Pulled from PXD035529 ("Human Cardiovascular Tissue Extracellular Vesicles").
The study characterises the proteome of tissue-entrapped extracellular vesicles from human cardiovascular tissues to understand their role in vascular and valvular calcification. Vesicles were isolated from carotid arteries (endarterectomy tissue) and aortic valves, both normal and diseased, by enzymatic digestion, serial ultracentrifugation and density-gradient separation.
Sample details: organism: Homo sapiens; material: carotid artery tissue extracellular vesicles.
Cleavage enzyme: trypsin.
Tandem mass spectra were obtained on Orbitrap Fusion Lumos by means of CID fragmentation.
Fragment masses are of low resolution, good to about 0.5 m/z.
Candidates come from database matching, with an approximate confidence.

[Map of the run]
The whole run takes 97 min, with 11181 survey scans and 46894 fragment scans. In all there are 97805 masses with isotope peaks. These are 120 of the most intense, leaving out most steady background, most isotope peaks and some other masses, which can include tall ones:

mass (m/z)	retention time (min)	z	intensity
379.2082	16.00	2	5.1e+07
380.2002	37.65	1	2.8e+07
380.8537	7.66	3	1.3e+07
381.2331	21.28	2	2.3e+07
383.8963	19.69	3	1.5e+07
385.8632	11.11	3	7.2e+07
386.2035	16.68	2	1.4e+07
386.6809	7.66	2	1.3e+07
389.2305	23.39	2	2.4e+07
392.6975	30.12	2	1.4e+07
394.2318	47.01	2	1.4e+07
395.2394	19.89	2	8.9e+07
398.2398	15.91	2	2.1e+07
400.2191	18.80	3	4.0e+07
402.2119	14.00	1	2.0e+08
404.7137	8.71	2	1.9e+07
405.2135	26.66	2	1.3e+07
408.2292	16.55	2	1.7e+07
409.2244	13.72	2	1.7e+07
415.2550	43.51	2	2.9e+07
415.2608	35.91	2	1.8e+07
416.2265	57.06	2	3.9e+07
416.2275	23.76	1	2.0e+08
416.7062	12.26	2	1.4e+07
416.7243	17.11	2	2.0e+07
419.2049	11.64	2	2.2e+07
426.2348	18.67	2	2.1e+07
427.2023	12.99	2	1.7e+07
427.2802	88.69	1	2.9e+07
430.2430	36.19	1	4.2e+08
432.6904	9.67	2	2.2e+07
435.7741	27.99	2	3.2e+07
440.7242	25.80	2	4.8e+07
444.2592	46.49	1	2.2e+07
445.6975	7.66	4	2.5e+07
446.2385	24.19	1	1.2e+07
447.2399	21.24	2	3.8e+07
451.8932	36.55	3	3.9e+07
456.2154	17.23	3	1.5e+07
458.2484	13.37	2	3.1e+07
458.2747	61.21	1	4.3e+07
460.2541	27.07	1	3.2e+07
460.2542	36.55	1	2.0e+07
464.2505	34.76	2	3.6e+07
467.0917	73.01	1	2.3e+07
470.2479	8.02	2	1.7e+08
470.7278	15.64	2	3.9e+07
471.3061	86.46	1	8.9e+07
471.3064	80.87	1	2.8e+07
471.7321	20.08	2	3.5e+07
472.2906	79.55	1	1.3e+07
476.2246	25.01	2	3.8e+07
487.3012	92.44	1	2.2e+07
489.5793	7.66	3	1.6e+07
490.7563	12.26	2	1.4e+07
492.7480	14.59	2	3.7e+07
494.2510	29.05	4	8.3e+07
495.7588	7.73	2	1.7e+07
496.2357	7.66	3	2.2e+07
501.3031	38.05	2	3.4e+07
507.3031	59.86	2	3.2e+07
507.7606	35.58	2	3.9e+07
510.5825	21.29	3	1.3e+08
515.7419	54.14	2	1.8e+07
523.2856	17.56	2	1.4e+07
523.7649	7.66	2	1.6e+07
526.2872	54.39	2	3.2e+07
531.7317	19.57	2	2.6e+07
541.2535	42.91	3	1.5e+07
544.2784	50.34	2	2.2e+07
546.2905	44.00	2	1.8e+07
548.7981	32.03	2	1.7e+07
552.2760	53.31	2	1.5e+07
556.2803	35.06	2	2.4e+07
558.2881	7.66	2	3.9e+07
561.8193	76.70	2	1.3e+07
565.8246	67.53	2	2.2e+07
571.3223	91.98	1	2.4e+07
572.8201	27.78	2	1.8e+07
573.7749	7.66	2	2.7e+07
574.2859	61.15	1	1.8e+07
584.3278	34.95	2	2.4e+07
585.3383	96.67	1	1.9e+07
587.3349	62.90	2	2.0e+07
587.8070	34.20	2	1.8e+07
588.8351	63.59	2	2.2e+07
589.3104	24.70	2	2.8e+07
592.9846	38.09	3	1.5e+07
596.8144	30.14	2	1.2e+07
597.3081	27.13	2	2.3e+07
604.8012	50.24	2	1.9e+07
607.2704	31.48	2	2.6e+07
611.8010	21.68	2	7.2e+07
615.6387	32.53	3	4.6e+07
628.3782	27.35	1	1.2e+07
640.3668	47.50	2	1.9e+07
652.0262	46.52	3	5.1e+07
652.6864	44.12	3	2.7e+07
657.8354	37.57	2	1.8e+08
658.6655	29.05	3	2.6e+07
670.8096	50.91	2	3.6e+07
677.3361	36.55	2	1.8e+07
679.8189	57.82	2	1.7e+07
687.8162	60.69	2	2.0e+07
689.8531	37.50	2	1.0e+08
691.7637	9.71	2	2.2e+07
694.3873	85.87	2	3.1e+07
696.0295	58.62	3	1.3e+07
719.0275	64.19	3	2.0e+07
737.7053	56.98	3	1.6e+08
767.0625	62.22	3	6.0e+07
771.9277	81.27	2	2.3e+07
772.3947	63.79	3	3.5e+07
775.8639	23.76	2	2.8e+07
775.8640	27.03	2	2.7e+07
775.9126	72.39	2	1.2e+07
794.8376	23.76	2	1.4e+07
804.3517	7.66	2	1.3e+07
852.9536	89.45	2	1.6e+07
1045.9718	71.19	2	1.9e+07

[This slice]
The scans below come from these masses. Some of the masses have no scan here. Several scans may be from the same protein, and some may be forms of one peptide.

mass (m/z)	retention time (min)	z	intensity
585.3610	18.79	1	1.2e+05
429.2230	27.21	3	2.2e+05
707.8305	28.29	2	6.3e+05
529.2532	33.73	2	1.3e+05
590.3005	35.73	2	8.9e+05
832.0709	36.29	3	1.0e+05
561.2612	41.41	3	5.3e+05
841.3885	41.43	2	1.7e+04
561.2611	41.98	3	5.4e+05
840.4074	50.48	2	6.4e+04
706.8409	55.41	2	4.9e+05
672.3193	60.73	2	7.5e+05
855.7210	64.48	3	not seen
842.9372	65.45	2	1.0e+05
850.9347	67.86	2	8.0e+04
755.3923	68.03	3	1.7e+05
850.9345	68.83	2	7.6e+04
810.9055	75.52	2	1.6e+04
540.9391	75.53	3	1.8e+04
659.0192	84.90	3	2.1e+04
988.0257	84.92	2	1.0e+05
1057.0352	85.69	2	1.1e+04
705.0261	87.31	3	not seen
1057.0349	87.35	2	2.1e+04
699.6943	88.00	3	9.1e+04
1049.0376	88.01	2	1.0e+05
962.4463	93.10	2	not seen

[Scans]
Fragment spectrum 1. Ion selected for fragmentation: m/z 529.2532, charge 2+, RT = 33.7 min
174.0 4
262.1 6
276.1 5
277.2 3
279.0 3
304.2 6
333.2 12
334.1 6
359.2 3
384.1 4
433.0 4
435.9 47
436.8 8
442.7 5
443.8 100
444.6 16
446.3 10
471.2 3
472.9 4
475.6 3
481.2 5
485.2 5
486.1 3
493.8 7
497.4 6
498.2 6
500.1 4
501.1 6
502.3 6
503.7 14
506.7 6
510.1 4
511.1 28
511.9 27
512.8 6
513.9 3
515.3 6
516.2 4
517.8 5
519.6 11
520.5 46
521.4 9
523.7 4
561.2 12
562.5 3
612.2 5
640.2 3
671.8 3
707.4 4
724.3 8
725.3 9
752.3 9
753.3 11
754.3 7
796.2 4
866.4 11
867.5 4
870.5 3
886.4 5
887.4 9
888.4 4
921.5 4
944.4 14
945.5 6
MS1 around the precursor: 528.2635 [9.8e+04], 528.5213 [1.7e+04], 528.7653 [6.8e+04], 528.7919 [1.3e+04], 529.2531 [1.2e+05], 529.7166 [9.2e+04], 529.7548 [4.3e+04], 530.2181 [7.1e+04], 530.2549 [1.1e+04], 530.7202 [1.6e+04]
Identified fragments: 262.1 is y2 +SR | 333.2 is y3 +A | 446.3 is y4 +L | 561.2 is y5 +D | 724.3 is y6 +M(+31.99) | 887.4 is y7 +Y | 944.4 is y8 +G | 612.2 is b5 | 725.3 is b6 +L | 866.4 is b8-NH3 | 520.5 is prec-H2O²⁺ | 867.5 is b8-NH3 isotope | 888.4 is y7 isotope | 945.5 is y8 isotope
Top hit: LGYM(+31.99)DLASR, 0.90
Protein: Leucyl-cystinyl aminopeptidase (LNPEP, Q9UIQ6)

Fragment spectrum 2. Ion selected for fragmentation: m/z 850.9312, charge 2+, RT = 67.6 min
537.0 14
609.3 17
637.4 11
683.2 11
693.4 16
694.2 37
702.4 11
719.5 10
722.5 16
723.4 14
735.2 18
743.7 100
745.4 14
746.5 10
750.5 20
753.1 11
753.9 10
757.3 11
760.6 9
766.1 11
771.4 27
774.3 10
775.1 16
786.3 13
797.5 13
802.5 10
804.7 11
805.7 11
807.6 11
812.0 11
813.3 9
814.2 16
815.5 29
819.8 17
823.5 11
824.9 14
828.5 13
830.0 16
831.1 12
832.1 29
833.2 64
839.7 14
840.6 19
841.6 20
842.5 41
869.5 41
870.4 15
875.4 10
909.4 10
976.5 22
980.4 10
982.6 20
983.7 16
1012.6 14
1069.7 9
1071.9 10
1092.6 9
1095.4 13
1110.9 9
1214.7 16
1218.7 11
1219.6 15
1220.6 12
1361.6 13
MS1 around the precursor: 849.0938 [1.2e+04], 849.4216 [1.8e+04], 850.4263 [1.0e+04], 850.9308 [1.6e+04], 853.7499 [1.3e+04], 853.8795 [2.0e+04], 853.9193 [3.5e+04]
Identified fragments: 609.3 is y5 | 722.5 is y6 +I | 869.5 is y7 +F | 982.6 is y8 +I | 719.5 is b6 | 1092.6 is b9 +IFI | 702.4 is b6-NH3 | 815.5 is b7-NH3 | 870.4 is y7 isotope
Top hit: LM(+31.99)NTNLIFIM(+15.99)VESK, 0.35
Protein: Voltage-dependent calcium channel subunit alpha-2/delta-1 (CACNA2D1, P54289), if the peptide is right

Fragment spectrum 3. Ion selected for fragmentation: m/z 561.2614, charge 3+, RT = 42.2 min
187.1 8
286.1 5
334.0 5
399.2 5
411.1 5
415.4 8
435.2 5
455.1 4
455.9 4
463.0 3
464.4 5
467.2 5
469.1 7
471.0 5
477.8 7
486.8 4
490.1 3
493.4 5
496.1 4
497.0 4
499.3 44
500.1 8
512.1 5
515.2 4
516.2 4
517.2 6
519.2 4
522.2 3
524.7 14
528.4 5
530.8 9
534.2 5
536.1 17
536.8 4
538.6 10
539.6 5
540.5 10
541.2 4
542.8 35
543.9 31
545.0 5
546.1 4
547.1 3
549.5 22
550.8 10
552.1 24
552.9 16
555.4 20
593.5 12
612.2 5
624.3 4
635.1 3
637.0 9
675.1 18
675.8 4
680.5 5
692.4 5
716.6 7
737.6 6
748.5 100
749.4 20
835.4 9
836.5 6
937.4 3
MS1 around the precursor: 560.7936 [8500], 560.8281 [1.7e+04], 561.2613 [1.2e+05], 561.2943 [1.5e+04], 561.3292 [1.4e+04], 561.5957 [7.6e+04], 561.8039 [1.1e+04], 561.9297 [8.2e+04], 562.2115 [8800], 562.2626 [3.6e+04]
Identified fragments: 435.2 is y3 +FLR | 692.4 is y6 +GSL | 415.4 is y7²⁺ +H | 536.1 is y9²⁺ +LQ | 593.5 is y10²⁺ +D | 675.1 is y11²⁺ +M(+31.99) | 748.5 is y12²⁺ +M(+15.99) | 499.3 is y12³⁺ | 187.1 is b2 +GE | 334.0 is b3 +M(+15.99) | 497.0 is b4 +M(+31.99) | 612.2 is b5 +D | 524.7 is b9²⁺ | 624.3 is b11²⁺ +SL | 555.4 is prec-H2O³⁺
Top hit: GEM(+15.99)M(+31.99)DLQHGSLFLR, 0.90
Protein: L-lactate dehydrogenase A chain (LDHA, P00338)

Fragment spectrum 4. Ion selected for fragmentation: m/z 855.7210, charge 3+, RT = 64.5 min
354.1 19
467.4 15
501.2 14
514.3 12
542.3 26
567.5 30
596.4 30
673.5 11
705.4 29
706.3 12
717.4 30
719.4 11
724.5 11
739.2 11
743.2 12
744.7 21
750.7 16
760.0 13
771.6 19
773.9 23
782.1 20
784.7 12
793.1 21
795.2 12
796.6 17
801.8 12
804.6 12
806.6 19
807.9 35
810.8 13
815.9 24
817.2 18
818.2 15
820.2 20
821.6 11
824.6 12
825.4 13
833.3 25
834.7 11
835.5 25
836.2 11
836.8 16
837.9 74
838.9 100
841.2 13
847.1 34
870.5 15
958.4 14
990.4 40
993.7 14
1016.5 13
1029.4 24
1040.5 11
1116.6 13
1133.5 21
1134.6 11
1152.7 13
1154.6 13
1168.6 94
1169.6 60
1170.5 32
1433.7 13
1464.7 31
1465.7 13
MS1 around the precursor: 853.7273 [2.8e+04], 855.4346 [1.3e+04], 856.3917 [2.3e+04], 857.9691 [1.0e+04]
Identified fragments: 795.2 is y7 | 958.4 is y8 +M(+31.99) | 1029.4 is y9 +A | 744.7 is y13²⁺ | 815.9 is y15²⁺ +AA | 1040.5 is y19²⁺ | 804.6 is b15²⁺ | 760.0 is b14-H2O²⁺
Top hit: DQLEAHIQAAQAM(+15.99)LAM(+31.99)DTDETSK, 0.35
Protein: Laminin subunit alpha-5 (LAMA5, O15230), if the peptide is right

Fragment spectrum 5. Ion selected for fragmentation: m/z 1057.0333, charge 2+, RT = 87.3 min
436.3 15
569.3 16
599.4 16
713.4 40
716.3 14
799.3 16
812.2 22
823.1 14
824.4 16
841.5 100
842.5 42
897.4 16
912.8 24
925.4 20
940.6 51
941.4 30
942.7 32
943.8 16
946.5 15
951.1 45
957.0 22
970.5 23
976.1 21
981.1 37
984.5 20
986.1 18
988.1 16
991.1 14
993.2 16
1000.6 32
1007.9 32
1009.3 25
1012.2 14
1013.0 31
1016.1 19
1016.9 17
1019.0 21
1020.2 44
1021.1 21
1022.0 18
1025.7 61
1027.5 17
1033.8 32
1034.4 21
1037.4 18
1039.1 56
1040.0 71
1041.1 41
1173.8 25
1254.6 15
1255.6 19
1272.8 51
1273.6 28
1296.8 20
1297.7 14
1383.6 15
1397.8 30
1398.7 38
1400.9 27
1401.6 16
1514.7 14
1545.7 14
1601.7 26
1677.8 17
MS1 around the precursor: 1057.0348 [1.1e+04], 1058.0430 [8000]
Identified fragments: 436.3 is y3 +W(+15.99)SK | 599.4 is y4 +Y | 713.4 is y5 +N | 841.5 is y6 +Q | 940.6 is y7 +V | 1296.8 is y10 +NEL | 1397.8 is y11 +T | 951.1 is y16²⁺ | 1007.9 is y17²⁺ +L | 569.3 is b6 | 1173.8 is b11 | 1272.8 is b12 +V | 1400.9 is b13 +Q | 824.4 is y6-NH3 | 842.5 is y6 isotope | 941.4 is y7 isotope | 1273.6 is b12 isotope | 1297.7 is y10 isotope
Top hit: VLLDAGFTNELVQNYW(+15.99)SK, 0.75
Protein: Voltage-dependent calcium channel subunit alpha-2/delta-1 (CACNA2D1, P54289), if the peptide is right

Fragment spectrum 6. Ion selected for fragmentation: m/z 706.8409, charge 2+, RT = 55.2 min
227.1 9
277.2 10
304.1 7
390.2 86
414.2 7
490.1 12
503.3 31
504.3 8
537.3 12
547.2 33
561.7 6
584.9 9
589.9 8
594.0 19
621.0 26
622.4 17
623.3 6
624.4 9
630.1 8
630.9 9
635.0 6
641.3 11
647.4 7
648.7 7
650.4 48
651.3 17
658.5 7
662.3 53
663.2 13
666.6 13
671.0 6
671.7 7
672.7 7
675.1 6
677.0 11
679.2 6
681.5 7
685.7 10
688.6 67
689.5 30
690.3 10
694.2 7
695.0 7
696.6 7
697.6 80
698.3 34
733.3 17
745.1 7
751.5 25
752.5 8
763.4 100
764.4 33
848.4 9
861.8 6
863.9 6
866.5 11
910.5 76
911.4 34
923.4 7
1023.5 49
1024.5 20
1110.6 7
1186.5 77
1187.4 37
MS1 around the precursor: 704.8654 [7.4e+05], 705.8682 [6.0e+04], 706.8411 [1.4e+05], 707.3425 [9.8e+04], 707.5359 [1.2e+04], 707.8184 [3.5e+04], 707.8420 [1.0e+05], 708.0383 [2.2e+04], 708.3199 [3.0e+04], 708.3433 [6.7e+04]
Identified fragments: 304.1 is y2 +ER | 490.1 is y4 +GE | 547.2 is y5 +G | 662.3 is y6 +D | 763.4 is y7 +T | 910.5 is y8 +F | 1023.5 is y9 +L | 1186.5 is y10 +M(+31.99) | 594.0 is y10²⁺ | 227.1 is b2 +II | 390.2 is b3 +M(+31.99) | 503.3 is b4 +L | 650.4 is b5 +F | 751.5 is b6 +T | 866.5 is b7 +D | 923.4 is b8 +G | 584.9 is y10-H2O²⁺ | 641.3 is y11-H2O²⁺ | 733.3 is b6-H2O | 848.4 is b7-H2O | 622.4 is a5 | 697.6 is prec-H2O²⁺ | 504.3 is b4 isotope | 651.3 is b5 isotope | 663.2 is y6 isotope | 752.5 is b6 isotope | 764.4 is y7 isotope | 911.4 is y8 isotope | 1024.5 is y9 isotope | 1187.4 is y10 isotope
Top hit: IIM(+31.99)LFTDGGEER, 0.90
Protein: Voltage-dependent calcium channel subunit alpha-2/delta-1 (CACNA2D1, P54289)

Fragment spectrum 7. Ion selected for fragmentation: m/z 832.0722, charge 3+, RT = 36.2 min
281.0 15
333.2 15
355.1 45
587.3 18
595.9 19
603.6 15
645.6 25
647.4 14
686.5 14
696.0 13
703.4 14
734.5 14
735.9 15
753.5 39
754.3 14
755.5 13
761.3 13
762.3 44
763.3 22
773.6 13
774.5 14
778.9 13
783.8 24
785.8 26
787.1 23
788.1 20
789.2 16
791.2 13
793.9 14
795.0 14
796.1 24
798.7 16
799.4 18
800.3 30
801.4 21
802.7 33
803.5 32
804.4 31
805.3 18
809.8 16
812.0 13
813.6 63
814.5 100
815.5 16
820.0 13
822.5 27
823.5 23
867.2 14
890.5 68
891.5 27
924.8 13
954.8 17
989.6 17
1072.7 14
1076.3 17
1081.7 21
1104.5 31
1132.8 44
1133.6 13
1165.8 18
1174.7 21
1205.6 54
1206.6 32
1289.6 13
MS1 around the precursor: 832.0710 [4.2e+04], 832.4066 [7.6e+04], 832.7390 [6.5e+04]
Identified fragments: 333.2 is y3 +SVK | 647.4 is y6 +NSI | 762.3 is y7 +D | 890.5 is y8 +Q | 989.6 is y9 +V | 1104.5 is y10 +D | 1205.6 is y11 +T | 603.6 is y11²⁺ | 954.8 is y17²⁺ | 1076.3 is y19²⁺ +DK | 1132.8 is y20²⁺ +I | 587.3 is b5 | 595.9 is b10²⁺ | 1289.6 is b11 +V | 645.6 is b11²⁺ | 696.0 is b12²⁺ +T | 753.5 is b13²⁺ +D | 802.7 is b14²⁺ +V | 867.2 is b15²⁺ +Q | 924.8 is b16²⁺ +D | 1081.7 is b19²⁺ +NSI | 1174.7 is b21²⁺ +SV | 793.9 is b14-H2O²⁺ | 1165.8 is b21-H2O²⁺ | 798.7 is y14²⁺ or y21³⁺ | 763.3 is y7 isotope | 891.5 is y8 isotope | 1206.6 is y11 isotope
Top hit: TEIDKPSQM(+31.99)QVTDVQDNSISVK, 0.85
Protein: Fibronectin (FN1, P02751)

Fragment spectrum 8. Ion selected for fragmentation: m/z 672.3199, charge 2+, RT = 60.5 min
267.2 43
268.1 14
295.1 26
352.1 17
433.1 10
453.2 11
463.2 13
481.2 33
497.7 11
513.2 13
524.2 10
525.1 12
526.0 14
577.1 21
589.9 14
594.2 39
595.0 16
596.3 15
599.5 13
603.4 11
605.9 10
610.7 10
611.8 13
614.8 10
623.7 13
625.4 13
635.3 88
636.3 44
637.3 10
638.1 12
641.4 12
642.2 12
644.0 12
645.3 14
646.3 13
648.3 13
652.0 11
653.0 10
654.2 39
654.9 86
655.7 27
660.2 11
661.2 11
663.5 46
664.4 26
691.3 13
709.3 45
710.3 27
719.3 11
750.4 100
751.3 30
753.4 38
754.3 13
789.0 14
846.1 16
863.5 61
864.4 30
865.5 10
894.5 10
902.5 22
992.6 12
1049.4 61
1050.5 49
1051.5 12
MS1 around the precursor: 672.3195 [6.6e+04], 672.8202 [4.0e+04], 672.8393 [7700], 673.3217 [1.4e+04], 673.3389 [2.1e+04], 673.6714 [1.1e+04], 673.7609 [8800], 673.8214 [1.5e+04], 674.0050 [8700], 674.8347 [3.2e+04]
Identified fragments: 635.3 is y5 | 750.4 is y6 +D | 863.5 is y7 +I | 992.6 is y8 +E | 1049.4 is y9 +G | 295.1 is b2 +FF | 352.1 is b3 +G | 481.2 is b4 +E | 594.2 is b5 +I | 709.3 is b6 +D | 463.2 is b4-H2O | 691.3 is b6-H2O | 267.2 is a2 | 453.2 is a4 | 663.5 is prec-H2O²⁺ | 595.0 is b5 isotope | 636.3 is y5 isotope | 710.3 is b6 isotope | 751.3 is y6 isotope | 864.4 is y7 isotope | 1050.5 is y9 isotope
Top hit: FFGEIDPSLM(+31.99)R, 0.85
Protein: Voltage-dependent calcium channel subunit alpha-2/delta-1 (CACNA2D1, P54289)

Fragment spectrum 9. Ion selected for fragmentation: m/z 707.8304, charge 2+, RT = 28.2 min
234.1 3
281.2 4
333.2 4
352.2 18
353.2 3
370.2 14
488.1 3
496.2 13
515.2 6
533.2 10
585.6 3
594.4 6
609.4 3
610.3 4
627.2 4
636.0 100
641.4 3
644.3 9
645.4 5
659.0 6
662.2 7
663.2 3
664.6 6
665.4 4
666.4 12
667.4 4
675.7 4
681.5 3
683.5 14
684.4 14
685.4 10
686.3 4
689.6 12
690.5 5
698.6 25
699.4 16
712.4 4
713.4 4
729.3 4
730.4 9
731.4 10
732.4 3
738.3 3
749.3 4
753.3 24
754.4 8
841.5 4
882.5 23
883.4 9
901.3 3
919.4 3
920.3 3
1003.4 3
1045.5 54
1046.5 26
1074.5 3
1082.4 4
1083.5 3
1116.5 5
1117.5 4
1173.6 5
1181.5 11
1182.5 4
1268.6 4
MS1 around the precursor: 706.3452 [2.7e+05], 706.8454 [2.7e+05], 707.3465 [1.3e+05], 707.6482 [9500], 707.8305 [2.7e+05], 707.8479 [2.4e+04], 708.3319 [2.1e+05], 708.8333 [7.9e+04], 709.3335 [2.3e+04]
Identified fragments: 234.1 is y2 +SK | 333.2 is y3 +V | 496.2 is y4 +M(+31.99) | 609.4 is y5 +I | 666.4 is y6 +G | 753.3 is y7 +S | 882.5 is y8 +E | 1045.5 is y9 +Y | 1116.5 is y10 +A | 1173.6 is y11 +G | 636.0 is y12²⁺ +P | 370.2 is b5 | 533.2 is b6 +Y | 662.2 is b7 +E | 749.3 is b8 +S | 919.4 is b10 +GI | 1082.4 is b11 +M(+31.99) | 1181.5 is b12 +V | 1268.6 is b13 +S | 281.2 is b4-H2O | 352.2 is b5-H2O | 515.2 is b6-H2O | 644.3 is b7-H2O | 731.4 is b8-H2O | 901.3 is b10-H2O | 698.6 is prec-H2O²⁺ | 645.4 is b7-H2O isotope | 663.2 is b7 isotope | 667.4 is y6 isotope | 732.4 is b8-H2O isotope | 754.4 is y7 isotope | 883.4 is y8 isotope | 1046.5 is y9 isotope | 1083.5 is b11 isotope | 1117.5 is y10 isotope | 1182.5 is b12 isotope
Top hit: SGPGAYESGIM(+31.99)VSK, 0.90
Protein: Voltage-dependent calcium channel subunit alpha-2/delta-1 (CACNA2D1, P54289)

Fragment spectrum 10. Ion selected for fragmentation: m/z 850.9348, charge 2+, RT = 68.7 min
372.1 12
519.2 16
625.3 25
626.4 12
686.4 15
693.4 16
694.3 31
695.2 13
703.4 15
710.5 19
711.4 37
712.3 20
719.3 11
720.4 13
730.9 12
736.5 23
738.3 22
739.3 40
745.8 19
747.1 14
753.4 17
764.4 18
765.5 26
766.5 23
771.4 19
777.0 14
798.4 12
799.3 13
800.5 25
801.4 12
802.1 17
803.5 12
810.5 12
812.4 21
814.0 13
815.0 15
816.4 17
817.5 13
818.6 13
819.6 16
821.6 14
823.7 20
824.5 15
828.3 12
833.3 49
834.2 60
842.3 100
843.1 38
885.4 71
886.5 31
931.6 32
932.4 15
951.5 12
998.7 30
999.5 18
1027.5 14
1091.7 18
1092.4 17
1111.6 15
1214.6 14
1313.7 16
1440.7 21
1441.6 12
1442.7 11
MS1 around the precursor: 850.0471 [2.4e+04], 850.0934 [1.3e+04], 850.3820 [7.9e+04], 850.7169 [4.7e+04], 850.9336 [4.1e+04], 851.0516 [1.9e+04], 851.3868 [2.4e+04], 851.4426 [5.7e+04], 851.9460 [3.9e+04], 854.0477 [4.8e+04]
Identified fragments: 625.3 is y5 | 738.3 is y6 +I | 885.4 is y7 +F | 998.7 is y8 +I | 1111.6 is y9 +L | 1440.7 is y12 +NTN | 703.4 is b6 | 816.4 is b7 +I | 720.4 is y6-H2O | 798.4 is b7-H2O | 799.3 is b7-NH3 | 842.3 is prec-H2O²⁺ | 626.4 is y5 isotope | 886.5 is y7 isotope | 999.5 is y8 isotope | 1441.6 is y12 isotope
Top hit: LM(+15.99)NTNLIFIM(+31.99)VESK, 0.40
Protein: Voltage-dependent calcium channel subunit alpha-2/delta-1 (CACNA2D1, P54289), if the peptide is right

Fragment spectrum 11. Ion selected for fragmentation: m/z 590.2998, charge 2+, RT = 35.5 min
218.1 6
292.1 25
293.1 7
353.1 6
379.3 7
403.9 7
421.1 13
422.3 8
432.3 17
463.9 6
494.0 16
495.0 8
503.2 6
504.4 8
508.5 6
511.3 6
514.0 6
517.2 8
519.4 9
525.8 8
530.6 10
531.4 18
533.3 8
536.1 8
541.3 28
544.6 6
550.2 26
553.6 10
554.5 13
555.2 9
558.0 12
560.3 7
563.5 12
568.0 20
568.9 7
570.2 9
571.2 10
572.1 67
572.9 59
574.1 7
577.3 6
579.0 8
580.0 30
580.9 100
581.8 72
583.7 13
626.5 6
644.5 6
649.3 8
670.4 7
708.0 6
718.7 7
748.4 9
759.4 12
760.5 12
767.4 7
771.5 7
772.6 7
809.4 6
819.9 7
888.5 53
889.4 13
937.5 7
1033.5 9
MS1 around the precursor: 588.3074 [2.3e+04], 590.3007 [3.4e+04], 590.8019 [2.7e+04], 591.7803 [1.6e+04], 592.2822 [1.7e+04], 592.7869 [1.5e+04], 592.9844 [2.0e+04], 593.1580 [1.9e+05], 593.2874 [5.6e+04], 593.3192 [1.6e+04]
Identified fragments: 218.1 is y2 +AK | 432.3 is y4 +TL | 531.4 is y5 +V | 644.5 is y6 +L | 759.4 is y7 +D | 888.5 is y8 +E | 292.1 is b2 +M(+31.99)Q | 421.1 is b3 +E | 536.1 is b4 +D | 649.3 is b5 +L | 748.4 is b6 +V | 1033.5 is b9 +TLA | 626.5 is y6-H2O | 580.9 is prec-H2O²⁺ | 889.4 is y8 isotope
Top hit: M(+31.99)QEDLVTLAK, 0.90
Protein: Voltage-dependent calcium channel subunit alpha-2/delta-1 (CACNA2D1, P54289)

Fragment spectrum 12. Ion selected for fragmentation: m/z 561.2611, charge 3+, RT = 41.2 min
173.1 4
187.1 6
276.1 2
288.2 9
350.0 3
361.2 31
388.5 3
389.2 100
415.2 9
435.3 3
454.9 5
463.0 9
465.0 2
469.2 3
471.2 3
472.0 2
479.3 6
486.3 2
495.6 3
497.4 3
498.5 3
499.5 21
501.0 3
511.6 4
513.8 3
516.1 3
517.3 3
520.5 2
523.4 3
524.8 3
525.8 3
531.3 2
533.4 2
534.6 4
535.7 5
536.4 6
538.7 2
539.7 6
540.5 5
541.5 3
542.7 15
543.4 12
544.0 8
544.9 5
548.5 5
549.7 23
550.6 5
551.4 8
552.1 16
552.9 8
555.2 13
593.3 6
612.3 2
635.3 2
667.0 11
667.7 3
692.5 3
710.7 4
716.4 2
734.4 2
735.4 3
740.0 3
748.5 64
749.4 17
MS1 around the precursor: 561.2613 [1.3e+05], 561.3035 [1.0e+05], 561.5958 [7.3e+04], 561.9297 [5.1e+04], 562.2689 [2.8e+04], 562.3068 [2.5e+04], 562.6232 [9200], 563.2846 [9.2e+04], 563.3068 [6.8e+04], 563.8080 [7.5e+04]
The same precursor as scan 3. A modification may sit on another residue here, which would move the fragments between the two sites. Shared peaks include that scan's b2, b5, y3, y6, y7²⁺, y12²⁺ and y12³⁺.
Identified fragments: 288.2 is y2 +LR | 435.3 is y3 +F | 548.5 is y4 +L | 635.3 is y5 +S | 692.5 is y6 +G | 415.2 is y7²⁺ +H | 667.0 is y11²⁺ | 748.5 is y12²⁺ +M(+31.99) | 499.5 is y12³⁺ | 542.7 is y13³⁺ +E | 187.1 is b2 +GE | 612.3 is b5 +M(+31.99)M(+15.99)D
Top hit: GEM(+31.99)M(+15.99)DLQHGSLFLR, 0.90
Protein: L-lactate dehydrogenase A chain (LDHA, P00338)

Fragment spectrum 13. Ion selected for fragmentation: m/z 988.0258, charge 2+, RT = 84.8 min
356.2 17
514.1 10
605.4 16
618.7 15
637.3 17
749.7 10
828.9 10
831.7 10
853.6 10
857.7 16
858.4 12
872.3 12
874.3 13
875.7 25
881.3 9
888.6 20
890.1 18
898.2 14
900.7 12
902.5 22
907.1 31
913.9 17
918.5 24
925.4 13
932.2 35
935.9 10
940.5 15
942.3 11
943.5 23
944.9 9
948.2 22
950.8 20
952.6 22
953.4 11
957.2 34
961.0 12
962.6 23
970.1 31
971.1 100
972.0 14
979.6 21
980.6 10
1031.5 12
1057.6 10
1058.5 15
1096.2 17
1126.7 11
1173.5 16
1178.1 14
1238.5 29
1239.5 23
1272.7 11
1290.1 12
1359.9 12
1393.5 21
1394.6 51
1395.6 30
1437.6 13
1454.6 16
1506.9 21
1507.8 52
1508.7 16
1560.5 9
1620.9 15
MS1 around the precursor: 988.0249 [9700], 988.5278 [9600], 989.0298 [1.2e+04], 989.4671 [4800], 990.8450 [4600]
Identified fragments: 918.5 is y8 | 1393.5 is y13 | 1506.9 is y14 +L | 356.2 is b3 +NQL | 1057.6 is b10 | 940.5 is b9-H2O
Top hit: NQLILGVM(+31.99)GVDVSLEDIK, 0.35
Protein: Voltage-dependent calcium channel subunit alpha-2/delta-1 (CACNA2D1, P54289), if the peptide is right

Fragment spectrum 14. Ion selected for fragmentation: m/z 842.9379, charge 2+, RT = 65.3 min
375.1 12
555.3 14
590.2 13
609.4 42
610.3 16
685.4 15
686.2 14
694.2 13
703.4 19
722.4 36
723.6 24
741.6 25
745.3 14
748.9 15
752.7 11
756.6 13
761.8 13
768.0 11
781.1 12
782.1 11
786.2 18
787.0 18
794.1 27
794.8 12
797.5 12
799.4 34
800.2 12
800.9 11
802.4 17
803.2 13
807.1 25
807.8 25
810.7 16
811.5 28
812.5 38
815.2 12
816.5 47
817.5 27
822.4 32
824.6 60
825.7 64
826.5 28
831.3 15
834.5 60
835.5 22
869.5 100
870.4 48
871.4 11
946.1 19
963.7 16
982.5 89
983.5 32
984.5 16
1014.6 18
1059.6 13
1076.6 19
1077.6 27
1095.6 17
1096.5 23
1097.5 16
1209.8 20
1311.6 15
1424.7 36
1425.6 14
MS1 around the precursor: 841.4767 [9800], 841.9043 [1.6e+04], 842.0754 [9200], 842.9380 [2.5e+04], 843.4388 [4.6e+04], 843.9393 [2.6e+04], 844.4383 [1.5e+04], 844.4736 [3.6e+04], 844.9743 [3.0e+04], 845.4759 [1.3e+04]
Identified fragments: 609.4 is y5 | 722.4 is y6 +I | 869.5 is y7 +F | 982.5 is y8 +I | 1095.6 is y9 +L | 1209.8 is y10 +N | 1424.7 is y12 +NT | 375.1 is b3 +LM(+15.99)N | 590.2 is b5 +TN | 703.4 is b6 +L | 816.5 is b7 +I | 1076.6 is b9 +FI | 1077.6 is y9-H2O | 685.4 is b6-H2O | 799.4 is b7-NH3 | 1059.6 is b9-NH3 | 610.3 is y5 isotope | 817.5 is b7 isotope | 870.4 is y7 isotope | 983.5 is y8 isotope | 1425.6 is y12 isotope
Top hit: LM(+15.99)NTNLIFIM(+15.99)VESK, 0.99
Protein: Voltage-dependent calcium channel subunit alpha-2/delta-1 (CACNA2D1, P54289)

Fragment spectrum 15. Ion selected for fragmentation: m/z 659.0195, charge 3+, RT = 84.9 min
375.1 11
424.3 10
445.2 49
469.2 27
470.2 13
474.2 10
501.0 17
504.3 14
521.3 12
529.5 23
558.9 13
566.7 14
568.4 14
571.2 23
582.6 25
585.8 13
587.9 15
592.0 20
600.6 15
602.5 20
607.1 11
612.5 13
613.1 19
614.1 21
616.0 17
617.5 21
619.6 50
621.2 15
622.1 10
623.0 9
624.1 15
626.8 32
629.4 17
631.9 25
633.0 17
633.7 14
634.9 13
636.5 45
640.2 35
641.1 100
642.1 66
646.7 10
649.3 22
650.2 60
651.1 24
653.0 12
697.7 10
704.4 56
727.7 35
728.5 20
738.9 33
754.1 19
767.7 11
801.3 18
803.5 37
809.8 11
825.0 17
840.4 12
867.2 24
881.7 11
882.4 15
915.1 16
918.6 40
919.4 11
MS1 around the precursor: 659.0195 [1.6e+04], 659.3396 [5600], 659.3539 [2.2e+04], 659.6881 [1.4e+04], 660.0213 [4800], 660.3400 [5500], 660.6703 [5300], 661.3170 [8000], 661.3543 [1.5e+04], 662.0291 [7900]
Identified fragments: 504.3 is y4 | 617.5 is y5 +L | 704.4 is y6 +S | 803.5 is y7 +V | 918.6 is y8 +D | 619.6 is y11²⁺ +M(+31.99)GV | 697.7 is y13²⁺ +GV | 754.1 is y14²⁺ +L | 867.2 is y16²⁺ +LI | 469.2 is b4 | 582.6 is b5 +L | 636.5 is b12²⁺ | 801.3 is b15²⁺ +SLE | 915.1 is b17²⁺ +DI | 727.7 is b14-H2O²⁺
Top hit: NQLILGVM(+31.99)GVDVSLEDIK, 0.90
Protein: Voltage-dependent calcium channel subunit alpha-2/delta-1 (CACNA2D1, P54289)

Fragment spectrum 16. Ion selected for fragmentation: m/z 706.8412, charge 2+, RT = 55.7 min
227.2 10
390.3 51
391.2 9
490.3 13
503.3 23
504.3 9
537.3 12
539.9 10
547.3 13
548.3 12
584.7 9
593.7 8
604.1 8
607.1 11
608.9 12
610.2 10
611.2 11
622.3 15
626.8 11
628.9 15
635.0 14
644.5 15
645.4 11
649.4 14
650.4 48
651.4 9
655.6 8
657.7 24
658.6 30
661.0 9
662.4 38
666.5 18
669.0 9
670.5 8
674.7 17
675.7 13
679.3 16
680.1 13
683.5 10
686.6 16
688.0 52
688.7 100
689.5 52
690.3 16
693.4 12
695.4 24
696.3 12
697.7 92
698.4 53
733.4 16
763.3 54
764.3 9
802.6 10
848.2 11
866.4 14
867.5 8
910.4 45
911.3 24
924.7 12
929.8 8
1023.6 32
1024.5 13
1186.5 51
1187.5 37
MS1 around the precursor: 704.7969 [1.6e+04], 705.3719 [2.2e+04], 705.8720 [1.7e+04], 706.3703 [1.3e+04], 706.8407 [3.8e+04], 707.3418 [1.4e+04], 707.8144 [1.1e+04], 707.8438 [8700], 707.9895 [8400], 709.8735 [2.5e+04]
Same precursor as scan 6. Shared peaks include scan 6's b7, y4, y5, y6, y7, y8, y9 and y10.
Identified fragments: 490.3 is y4 | 547.3 is y5 +G | 662.4 is y6 +D | 763.3 is y7 +T | 910.4 is y8 +F | 1023.6 is y9 +L | 1186.5 is y10 +M(+31.99) | 227.2 is b2 +II | 390.3 is b3 +M(+31.99) | 503.3 is b4 +L | 650.4 is b5 +F | 866.4 is b7 +TD | 733.4 is b6-H2O | 622.3 is a5 | 697.7 is prec-H2O²⁺ | 391.2 is b3 isotope | 504.3 is b4 isotope | 651.4 is b5 isotope | 764.3 is y7 isotope | 867.5 is b7 isotope | 911.3 is y8 isotope | 1024.5 is y9 isotope | 1187.5 is y10 isotope
Top hit: IIM(+31.99)LFTDGGEER, 0.90
Protein: Voltage-dependent calcium channel subunit alpha-2/delta-1 (CACNA2D1, P54289)

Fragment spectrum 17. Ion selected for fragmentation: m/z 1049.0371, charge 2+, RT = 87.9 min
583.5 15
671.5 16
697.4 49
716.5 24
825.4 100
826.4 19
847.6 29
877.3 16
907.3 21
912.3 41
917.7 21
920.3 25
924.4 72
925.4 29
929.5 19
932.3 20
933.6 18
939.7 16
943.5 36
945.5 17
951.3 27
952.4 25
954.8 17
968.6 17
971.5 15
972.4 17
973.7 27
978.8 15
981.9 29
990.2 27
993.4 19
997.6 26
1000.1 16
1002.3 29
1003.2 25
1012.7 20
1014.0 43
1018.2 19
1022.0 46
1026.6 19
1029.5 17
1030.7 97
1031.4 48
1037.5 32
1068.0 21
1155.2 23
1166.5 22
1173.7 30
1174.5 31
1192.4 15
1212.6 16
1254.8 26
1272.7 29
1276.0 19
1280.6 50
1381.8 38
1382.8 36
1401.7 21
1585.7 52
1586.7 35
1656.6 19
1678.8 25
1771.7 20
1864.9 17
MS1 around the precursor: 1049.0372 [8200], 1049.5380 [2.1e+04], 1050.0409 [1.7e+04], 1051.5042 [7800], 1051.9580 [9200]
Identified fragments: 697.4 is y5 | 825.4 is y6 +Q | 924.4 is y7 +V | 1037.5 is y8 +L | 1166.5 is y9 +E | 1280.6 is y10 +N | 1381.8 is y11 +T | 1585.7 is y13 +GF | 1771.7 is y15 +DA | 716.5 is b7 | 1173.7 is b11 | 1272.7 is b12 +V | 826.4 is y6 isotope | 925.4 is y7 isotope | 1382.8 is y11 isotope | 1586.7 is y13 isotope
Top hit: VLLDAGFTNELVQNYWSK, 0.99
Protein: Voltage-dependent calcium channel subunit alpha-2/delta-1 (CACNA2D1, P54289)

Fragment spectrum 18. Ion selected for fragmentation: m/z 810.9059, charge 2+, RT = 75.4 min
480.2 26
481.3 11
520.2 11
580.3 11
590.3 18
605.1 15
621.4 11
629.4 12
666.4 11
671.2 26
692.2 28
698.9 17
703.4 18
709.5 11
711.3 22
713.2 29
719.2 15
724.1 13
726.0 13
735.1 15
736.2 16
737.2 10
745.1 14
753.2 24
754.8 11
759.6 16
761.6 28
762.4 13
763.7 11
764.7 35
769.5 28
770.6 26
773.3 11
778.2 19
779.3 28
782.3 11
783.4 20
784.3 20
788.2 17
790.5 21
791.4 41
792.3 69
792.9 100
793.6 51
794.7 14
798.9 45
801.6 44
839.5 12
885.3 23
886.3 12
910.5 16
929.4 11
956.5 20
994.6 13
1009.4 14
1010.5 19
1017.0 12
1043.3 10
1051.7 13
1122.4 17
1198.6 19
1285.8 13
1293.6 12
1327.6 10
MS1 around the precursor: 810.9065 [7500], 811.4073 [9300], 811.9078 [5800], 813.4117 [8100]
Identified fragments: 480.2 is y4 | 692.2 is y6 +IV | 839.5 is y7 +F | 910.5 is y8 +A | 1009.4 is y9 +V | 1122.4 is y10 +L | 1285.8 is y11 +Y | 711.3 is b6 | 782.3 is b7 +A | 929.4 is b8 +F | 1198.6 is b11 +IVG | 1327.6 is b12 +E | 801.6 is prec-H2O²⁺ | 481.3 is y4 isotope
Top hit: M(+15.99)STYLVAFIVGEM(+15.99)K, 0.99
Protein: Leucyl-cystinyl aminopeptidase (LNPEP, Q9UIQ6)

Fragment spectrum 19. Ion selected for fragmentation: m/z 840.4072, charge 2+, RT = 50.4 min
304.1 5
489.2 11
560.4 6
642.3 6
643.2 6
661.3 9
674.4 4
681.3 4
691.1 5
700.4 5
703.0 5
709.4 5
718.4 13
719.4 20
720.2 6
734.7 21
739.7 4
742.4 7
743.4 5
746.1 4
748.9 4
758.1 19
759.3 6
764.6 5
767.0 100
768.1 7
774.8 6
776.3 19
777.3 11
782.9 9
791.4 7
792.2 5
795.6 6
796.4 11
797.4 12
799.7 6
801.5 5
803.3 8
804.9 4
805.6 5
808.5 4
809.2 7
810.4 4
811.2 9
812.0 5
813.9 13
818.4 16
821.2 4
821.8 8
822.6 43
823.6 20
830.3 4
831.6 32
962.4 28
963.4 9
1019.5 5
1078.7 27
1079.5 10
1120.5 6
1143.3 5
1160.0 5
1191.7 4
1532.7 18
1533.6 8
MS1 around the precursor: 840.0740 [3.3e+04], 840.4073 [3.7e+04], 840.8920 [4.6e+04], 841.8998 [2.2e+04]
Identified fragments: 304.1 is y2 +ER | 489.2 is y4 +GQ | 560.4 is y5 +A | 661.3 is y6 +T | 776.3 is y7 +D | 962.4 is y8 +W | 734.7 is y12²⁺ | 718.4 is b6 | 1019.5 is b8 +WD | 1120.5 is b9 +T | 1191.7 is b10 +A | 700.4 is b6-H2O | 831.6 is prec-H2O²⁺ | 777.3 is y7 isotope | 963.4 is y8 isotope
Top hit: LVTM(+31.99)QIWDTAGQER, 0.85
Protein: Ras-related protein Rab-7a (RAB7A, P51149)

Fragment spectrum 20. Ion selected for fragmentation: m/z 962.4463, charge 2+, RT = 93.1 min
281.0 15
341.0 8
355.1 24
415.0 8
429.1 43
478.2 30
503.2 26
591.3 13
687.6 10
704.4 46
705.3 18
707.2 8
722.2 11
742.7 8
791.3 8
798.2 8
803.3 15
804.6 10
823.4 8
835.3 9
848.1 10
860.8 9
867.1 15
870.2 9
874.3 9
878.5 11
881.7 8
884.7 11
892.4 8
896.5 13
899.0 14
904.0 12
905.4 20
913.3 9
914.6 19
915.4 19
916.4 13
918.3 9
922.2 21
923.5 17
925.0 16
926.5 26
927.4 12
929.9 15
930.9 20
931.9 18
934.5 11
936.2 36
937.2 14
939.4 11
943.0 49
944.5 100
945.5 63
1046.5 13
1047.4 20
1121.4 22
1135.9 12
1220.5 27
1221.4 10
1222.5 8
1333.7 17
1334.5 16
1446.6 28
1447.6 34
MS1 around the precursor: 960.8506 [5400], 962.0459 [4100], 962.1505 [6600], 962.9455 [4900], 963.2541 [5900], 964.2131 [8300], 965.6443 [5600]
Identified fragments: 478.2 is y4 | 591.3 is y5 +L | 704.4 is y6 +L | 1046.5 is y9 +GWV | 878.5 is b7 | 1121.4 is b9 +GW | 1220.5 is b10 +V | 1333.7 is b11 +L | 1446.6 is b12 +L | 918.3 is b8-NH3 | 705.3 is y6 isotope | 1221.4 is b10 isotope | 1334.5 is b11 isotope
Top hit: (-17.03)-QEFVDM(+15.99)EGWVLLSTDR, 0.90
Protein: Laminin subunit alpha-5 (LAMA5, O15230)

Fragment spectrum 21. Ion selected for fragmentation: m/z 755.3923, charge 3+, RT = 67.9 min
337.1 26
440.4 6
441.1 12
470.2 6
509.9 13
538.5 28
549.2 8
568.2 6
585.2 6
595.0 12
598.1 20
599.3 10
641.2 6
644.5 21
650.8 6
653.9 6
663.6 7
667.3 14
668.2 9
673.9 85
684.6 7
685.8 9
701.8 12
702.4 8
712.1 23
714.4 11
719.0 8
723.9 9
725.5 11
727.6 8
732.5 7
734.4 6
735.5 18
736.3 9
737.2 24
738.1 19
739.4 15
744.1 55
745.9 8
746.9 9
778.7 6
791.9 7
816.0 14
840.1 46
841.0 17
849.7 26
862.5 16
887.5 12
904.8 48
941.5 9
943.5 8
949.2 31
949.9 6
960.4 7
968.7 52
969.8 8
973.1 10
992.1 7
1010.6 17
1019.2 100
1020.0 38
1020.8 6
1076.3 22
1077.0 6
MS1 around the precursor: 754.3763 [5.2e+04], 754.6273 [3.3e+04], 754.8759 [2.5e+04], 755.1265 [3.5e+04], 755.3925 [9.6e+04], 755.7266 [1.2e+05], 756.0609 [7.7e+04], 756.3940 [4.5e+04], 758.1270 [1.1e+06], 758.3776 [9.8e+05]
Identified fragments: 509.9 is y9²⁺ | 538.5 is y10²⁺ +G | 595.0 is y11²⁺ +L | 644.5 is y12²⁺ +V | 840.1 is y15²⁺ +YLD | 904.8 is y16²⁺ +E | 968.7 is y17²⁺ +Q | 1019.2 is y18²⁺ +T | 1076.3 is y19²⁺ +N | 568.2 is b5-H2O | 960.4 is b8-NH3 | 701.8 is y13²⁺ or b12²⁺ | 862.5 is y8 or b7
Top hit: INTQEYLDVLGRP(+15.99)M(+15.99)VLAGDK, 0.65
Protein: Voltage-dependent calcium channel subunit alpha-2/delta-1 (CACNA2D1, P54289), if the peptide is right

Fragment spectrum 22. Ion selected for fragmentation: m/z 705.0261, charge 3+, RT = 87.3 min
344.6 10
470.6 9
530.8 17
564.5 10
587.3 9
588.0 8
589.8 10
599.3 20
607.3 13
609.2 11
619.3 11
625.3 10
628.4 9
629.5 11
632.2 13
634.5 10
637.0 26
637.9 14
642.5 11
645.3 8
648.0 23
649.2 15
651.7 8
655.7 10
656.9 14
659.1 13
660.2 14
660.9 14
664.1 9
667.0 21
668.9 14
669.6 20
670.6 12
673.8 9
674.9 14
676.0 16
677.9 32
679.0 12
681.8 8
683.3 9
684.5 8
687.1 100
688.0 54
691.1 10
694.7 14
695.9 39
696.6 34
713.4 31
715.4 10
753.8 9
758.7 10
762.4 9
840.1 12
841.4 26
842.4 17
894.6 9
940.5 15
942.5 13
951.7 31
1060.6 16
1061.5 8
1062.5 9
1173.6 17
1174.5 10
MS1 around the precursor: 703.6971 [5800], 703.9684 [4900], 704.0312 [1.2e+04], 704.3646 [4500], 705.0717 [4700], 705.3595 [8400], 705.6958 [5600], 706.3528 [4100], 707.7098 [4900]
Identified fragments: 599.3 is y4 | 713.4 is y5 +N | 841.4 is y6 +Q | 940.5 is y7 +V | 894.6 is y15²⁺ | 530.8 is b10²⁺ | 1173.6 is b11 +L | 587.3 is b11²⁺ | 637.0 is b12²⁺ +V | 842.4 is y6 isotope | 1174.5 is b11 isotope
Top hit: VLLDAGFTNELVQNYW(+15.99)SK, 0.35
Protein: Voltage-dependent calcium channel subunit alpha-2/delta-1 (CACNA2D1, P54289), if the peptide is right

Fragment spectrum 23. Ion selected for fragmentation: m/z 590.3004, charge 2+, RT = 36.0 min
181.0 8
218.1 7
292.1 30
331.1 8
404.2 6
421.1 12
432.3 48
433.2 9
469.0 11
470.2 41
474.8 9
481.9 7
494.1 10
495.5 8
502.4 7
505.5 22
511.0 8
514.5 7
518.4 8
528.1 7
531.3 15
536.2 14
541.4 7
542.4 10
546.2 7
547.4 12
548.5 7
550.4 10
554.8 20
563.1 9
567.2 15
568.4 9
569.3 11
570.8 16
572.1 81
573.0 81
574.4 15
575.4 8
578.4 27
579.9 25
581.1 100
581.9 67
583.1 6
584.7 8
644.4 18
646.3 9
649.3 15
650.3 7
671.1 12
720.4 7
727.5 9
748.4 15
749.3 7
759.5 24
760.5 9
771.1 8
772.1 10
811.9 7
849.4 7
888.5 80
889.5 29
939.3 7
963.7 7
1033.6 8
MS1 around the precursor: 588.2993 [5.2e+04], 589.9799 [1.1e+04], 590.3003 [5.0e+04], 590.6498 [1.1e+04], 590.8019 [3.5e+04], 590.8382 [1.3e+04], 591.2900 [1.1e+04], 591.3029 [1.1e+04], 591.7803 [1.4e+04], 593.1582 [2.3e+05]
The same precursor as scan 11. Recurring here: scan 11's b6, b9, y2, y4, y5, y6, y7 and y8.
Identified fragments: 218.1 is y2 +AK | 331.1 is y3 +L | 432.3 is y4 +T | 531.3 is y5 +V | 644.4 is y6 +L | 759.5 is y7 +D | 888.5 is y8 +E | 292.1 is b2 +M(+31.99)Q | 421.1 is b3 +E | 536.2 is b4 +D | 649.3 is b5 +L | 748.4 is b6 +V | 849.4 is b7 +T | 1033.6 is b9 +LA | 514.5 is y5-NH3 | 404.2 is b3-NH3 | 581.1 is prec-H2O²⁺ | 433.2 is y4 isotope | 650.3 is b5 isotope | 749.3 is b6 isotope | 760.5 is y7 isotope | 889.5 is y8 isotope
Top hit: M(+31.99)QEDLVTLAK, 0.90
Protein: Voltage-dependent calcium channel subunit alpha-2/delta-1 (CACNA2D1, P54289)

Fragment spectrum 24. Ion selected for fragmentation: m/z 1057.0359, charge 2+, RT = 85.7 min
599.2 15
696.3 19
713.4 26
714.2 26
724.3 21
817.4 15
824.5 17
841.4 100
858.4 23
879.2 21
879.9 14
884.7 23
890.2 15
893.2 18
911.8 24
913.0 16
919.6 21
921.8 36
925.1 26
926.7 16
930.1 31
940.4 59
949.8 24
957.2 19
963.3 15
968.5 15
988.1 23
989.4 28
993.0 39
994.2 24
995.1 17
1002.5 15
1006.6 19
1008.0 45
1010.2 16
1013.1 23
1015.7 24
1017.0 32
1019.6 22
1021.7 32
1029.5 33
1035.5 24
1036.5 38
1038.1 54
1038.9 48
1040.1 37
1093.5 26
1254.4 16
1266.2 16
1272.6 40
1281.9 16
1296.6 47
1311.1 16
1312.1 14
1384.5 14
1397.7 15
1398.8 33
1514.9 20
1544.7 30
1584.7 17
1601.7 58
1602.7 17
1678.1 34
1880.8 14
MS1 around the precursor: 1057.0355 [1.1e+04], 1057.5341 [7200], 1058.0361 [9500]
Relative to scan 17, the neutral mass is about 16.00 Da heavier. Shared peaks include scan 17's b12. Shifted by that mass: that scan's y5 to 713.4, y6 to 841.4, y7 to 940.4, y10 to 1296.6, y11 to 1397.7.
Identified fragments: 599.2 is y4 | 713.4 is y5 +N | 841.4 is y6 +Q | 940.4 is y7 +V | 1296.6 is y10 +NEL | 1397.7 is y11 +T | 1544.7 is y12 +F | 1601.7 is y13 +G | 817.4 is b8 | 1272.6 is b12 | 1514.9 is b14 +QN | 696.3 is y5-NH3 | 1035.5 is y8-H2O | 1036.5 is y8-NH3 | 1584.7 is y13-NH3 | 1602.7 is y13 isotope
Top hit: VLLDAGFTNELVQNYW(+15.99)SK, 0.70
Protein: Voltage-dependent calcium channel subunit alpha-2/delta-1 (CACNA2D1, P54289), if the peptide is right

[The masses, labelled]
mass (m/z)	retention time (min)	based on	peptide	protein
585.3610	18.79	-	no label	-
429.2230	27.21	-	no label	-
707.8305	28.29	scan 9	SGPGAYESGIM(+31.99)VSK	CACNA2D1
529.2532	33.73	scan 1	LGYM(+31.99)DLASR	LNPEP
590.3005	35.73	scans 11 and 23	M(+31.99)QEDLVTLAK	CACNA2D1
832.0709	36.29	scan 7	TEIDKPSQM(+31.99)QVTDVQDNSISVK	FN1
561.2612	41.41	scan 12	GEM(+31.99)M(+15.99)DLQHGSLFLR	LDHA
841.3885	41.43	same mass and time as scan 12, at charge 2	GEM(+31.99)M(+15.99)DLQHGSLFLR	LDHA
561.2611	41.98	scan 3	GEM(+15.99)M(+31.99)DLQHGSLFLR	LDHA
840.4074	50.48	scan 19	LVTM(+31.99)QIWDTAGQER	RAB7A
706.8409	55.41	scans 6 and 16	IIM(+31.99)LFTDGGEER	CACNA2D1
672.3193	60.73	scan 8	FFGEIDPSLM(+31.99)R	CACNA2D1
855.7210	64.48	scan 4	DQLEAHIQAAQAM(+15.99)LAM(+31.99)DTDETSK (only a guess)	LAMA5, if the peptide is right
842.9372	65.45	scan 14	LM(+15.99)NTNLIFIM(+15.99)VESK	CACNA2D1
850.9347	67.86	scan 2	LM(+31.99)NTNLIFIM(+15.99)VESK (only a guess)	CACNA2D1, if the peptide is right
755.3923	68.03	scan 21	INTQEYLDVLGRP(+15.99)M(+15.99)VLAGDK (uncertain)	CACNA2D1, if the peptide is right
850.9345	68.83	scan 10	LM(+15.99)NTNLIFIM(+31.99)VESK (only a guess)	CACNA2D1, if the peptide is right
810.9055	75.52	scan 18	M(+15.99)STYLVAFIVGEM(+15.99)K	LNPEP
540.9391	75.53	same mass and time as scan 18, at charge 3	M(+15.99)STYLVAFIVGEM(+15.99)K	LNPEP
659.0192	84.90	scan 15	NQLILGVM(+31.99)GVDVSLEDIK	CACNA2D1
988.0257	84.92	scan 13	NQLILGVM(+31.99)GVDVSLEDIK (only a guess)	CACNA2D1, if the peptide is right
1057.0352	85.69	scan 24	VLLDAGFTNELVQNYW(+15.99)SK (uncertain)	CACNA2D1, if the peptide is right
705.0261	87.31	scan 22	VLLDAGFTNELVQNYW(+15.99)SK (only a guess)	CACNA2D1, if the peptide is right
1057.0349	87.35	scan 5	VLLDAGFTNELVQNYW(+15.99)SK (uncertain)	CACNA2D1, if the peptide is right
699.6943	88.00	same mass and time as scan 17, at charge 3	VLLDAGFTNELVQNYWSK	CACNA2D1
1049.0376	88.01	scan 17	VLLDAGFTNELVQNYWSK	CACNA2D1
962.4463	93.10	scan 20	(-17.03)-QEFVDM(+15.99)EGWVLLSTDR	LAMA5

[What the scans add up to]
- Scans 1 and 18: 2 peptides of Leucyl-cystinyl aminopeptidase (LNPEP, Q9UIQ6). These scans cover residues 354-367 and 782-790 of its 1025 residues.
- Scans 6, 8, 9, 11, 14, 15, 16, 17 and 23: 7 peptides of Voltage-dependent calcium channel subunit alpha-2/delta-1 (CACNA2D1, P54289). These scans cover residues 40-49, 357-368, 481-498, 705-722, 783-796, 874-884 and 1008-1021 of its 1103 residues. Scans 2, 5, 10, 13, 21, 22 and 24 may belong here too.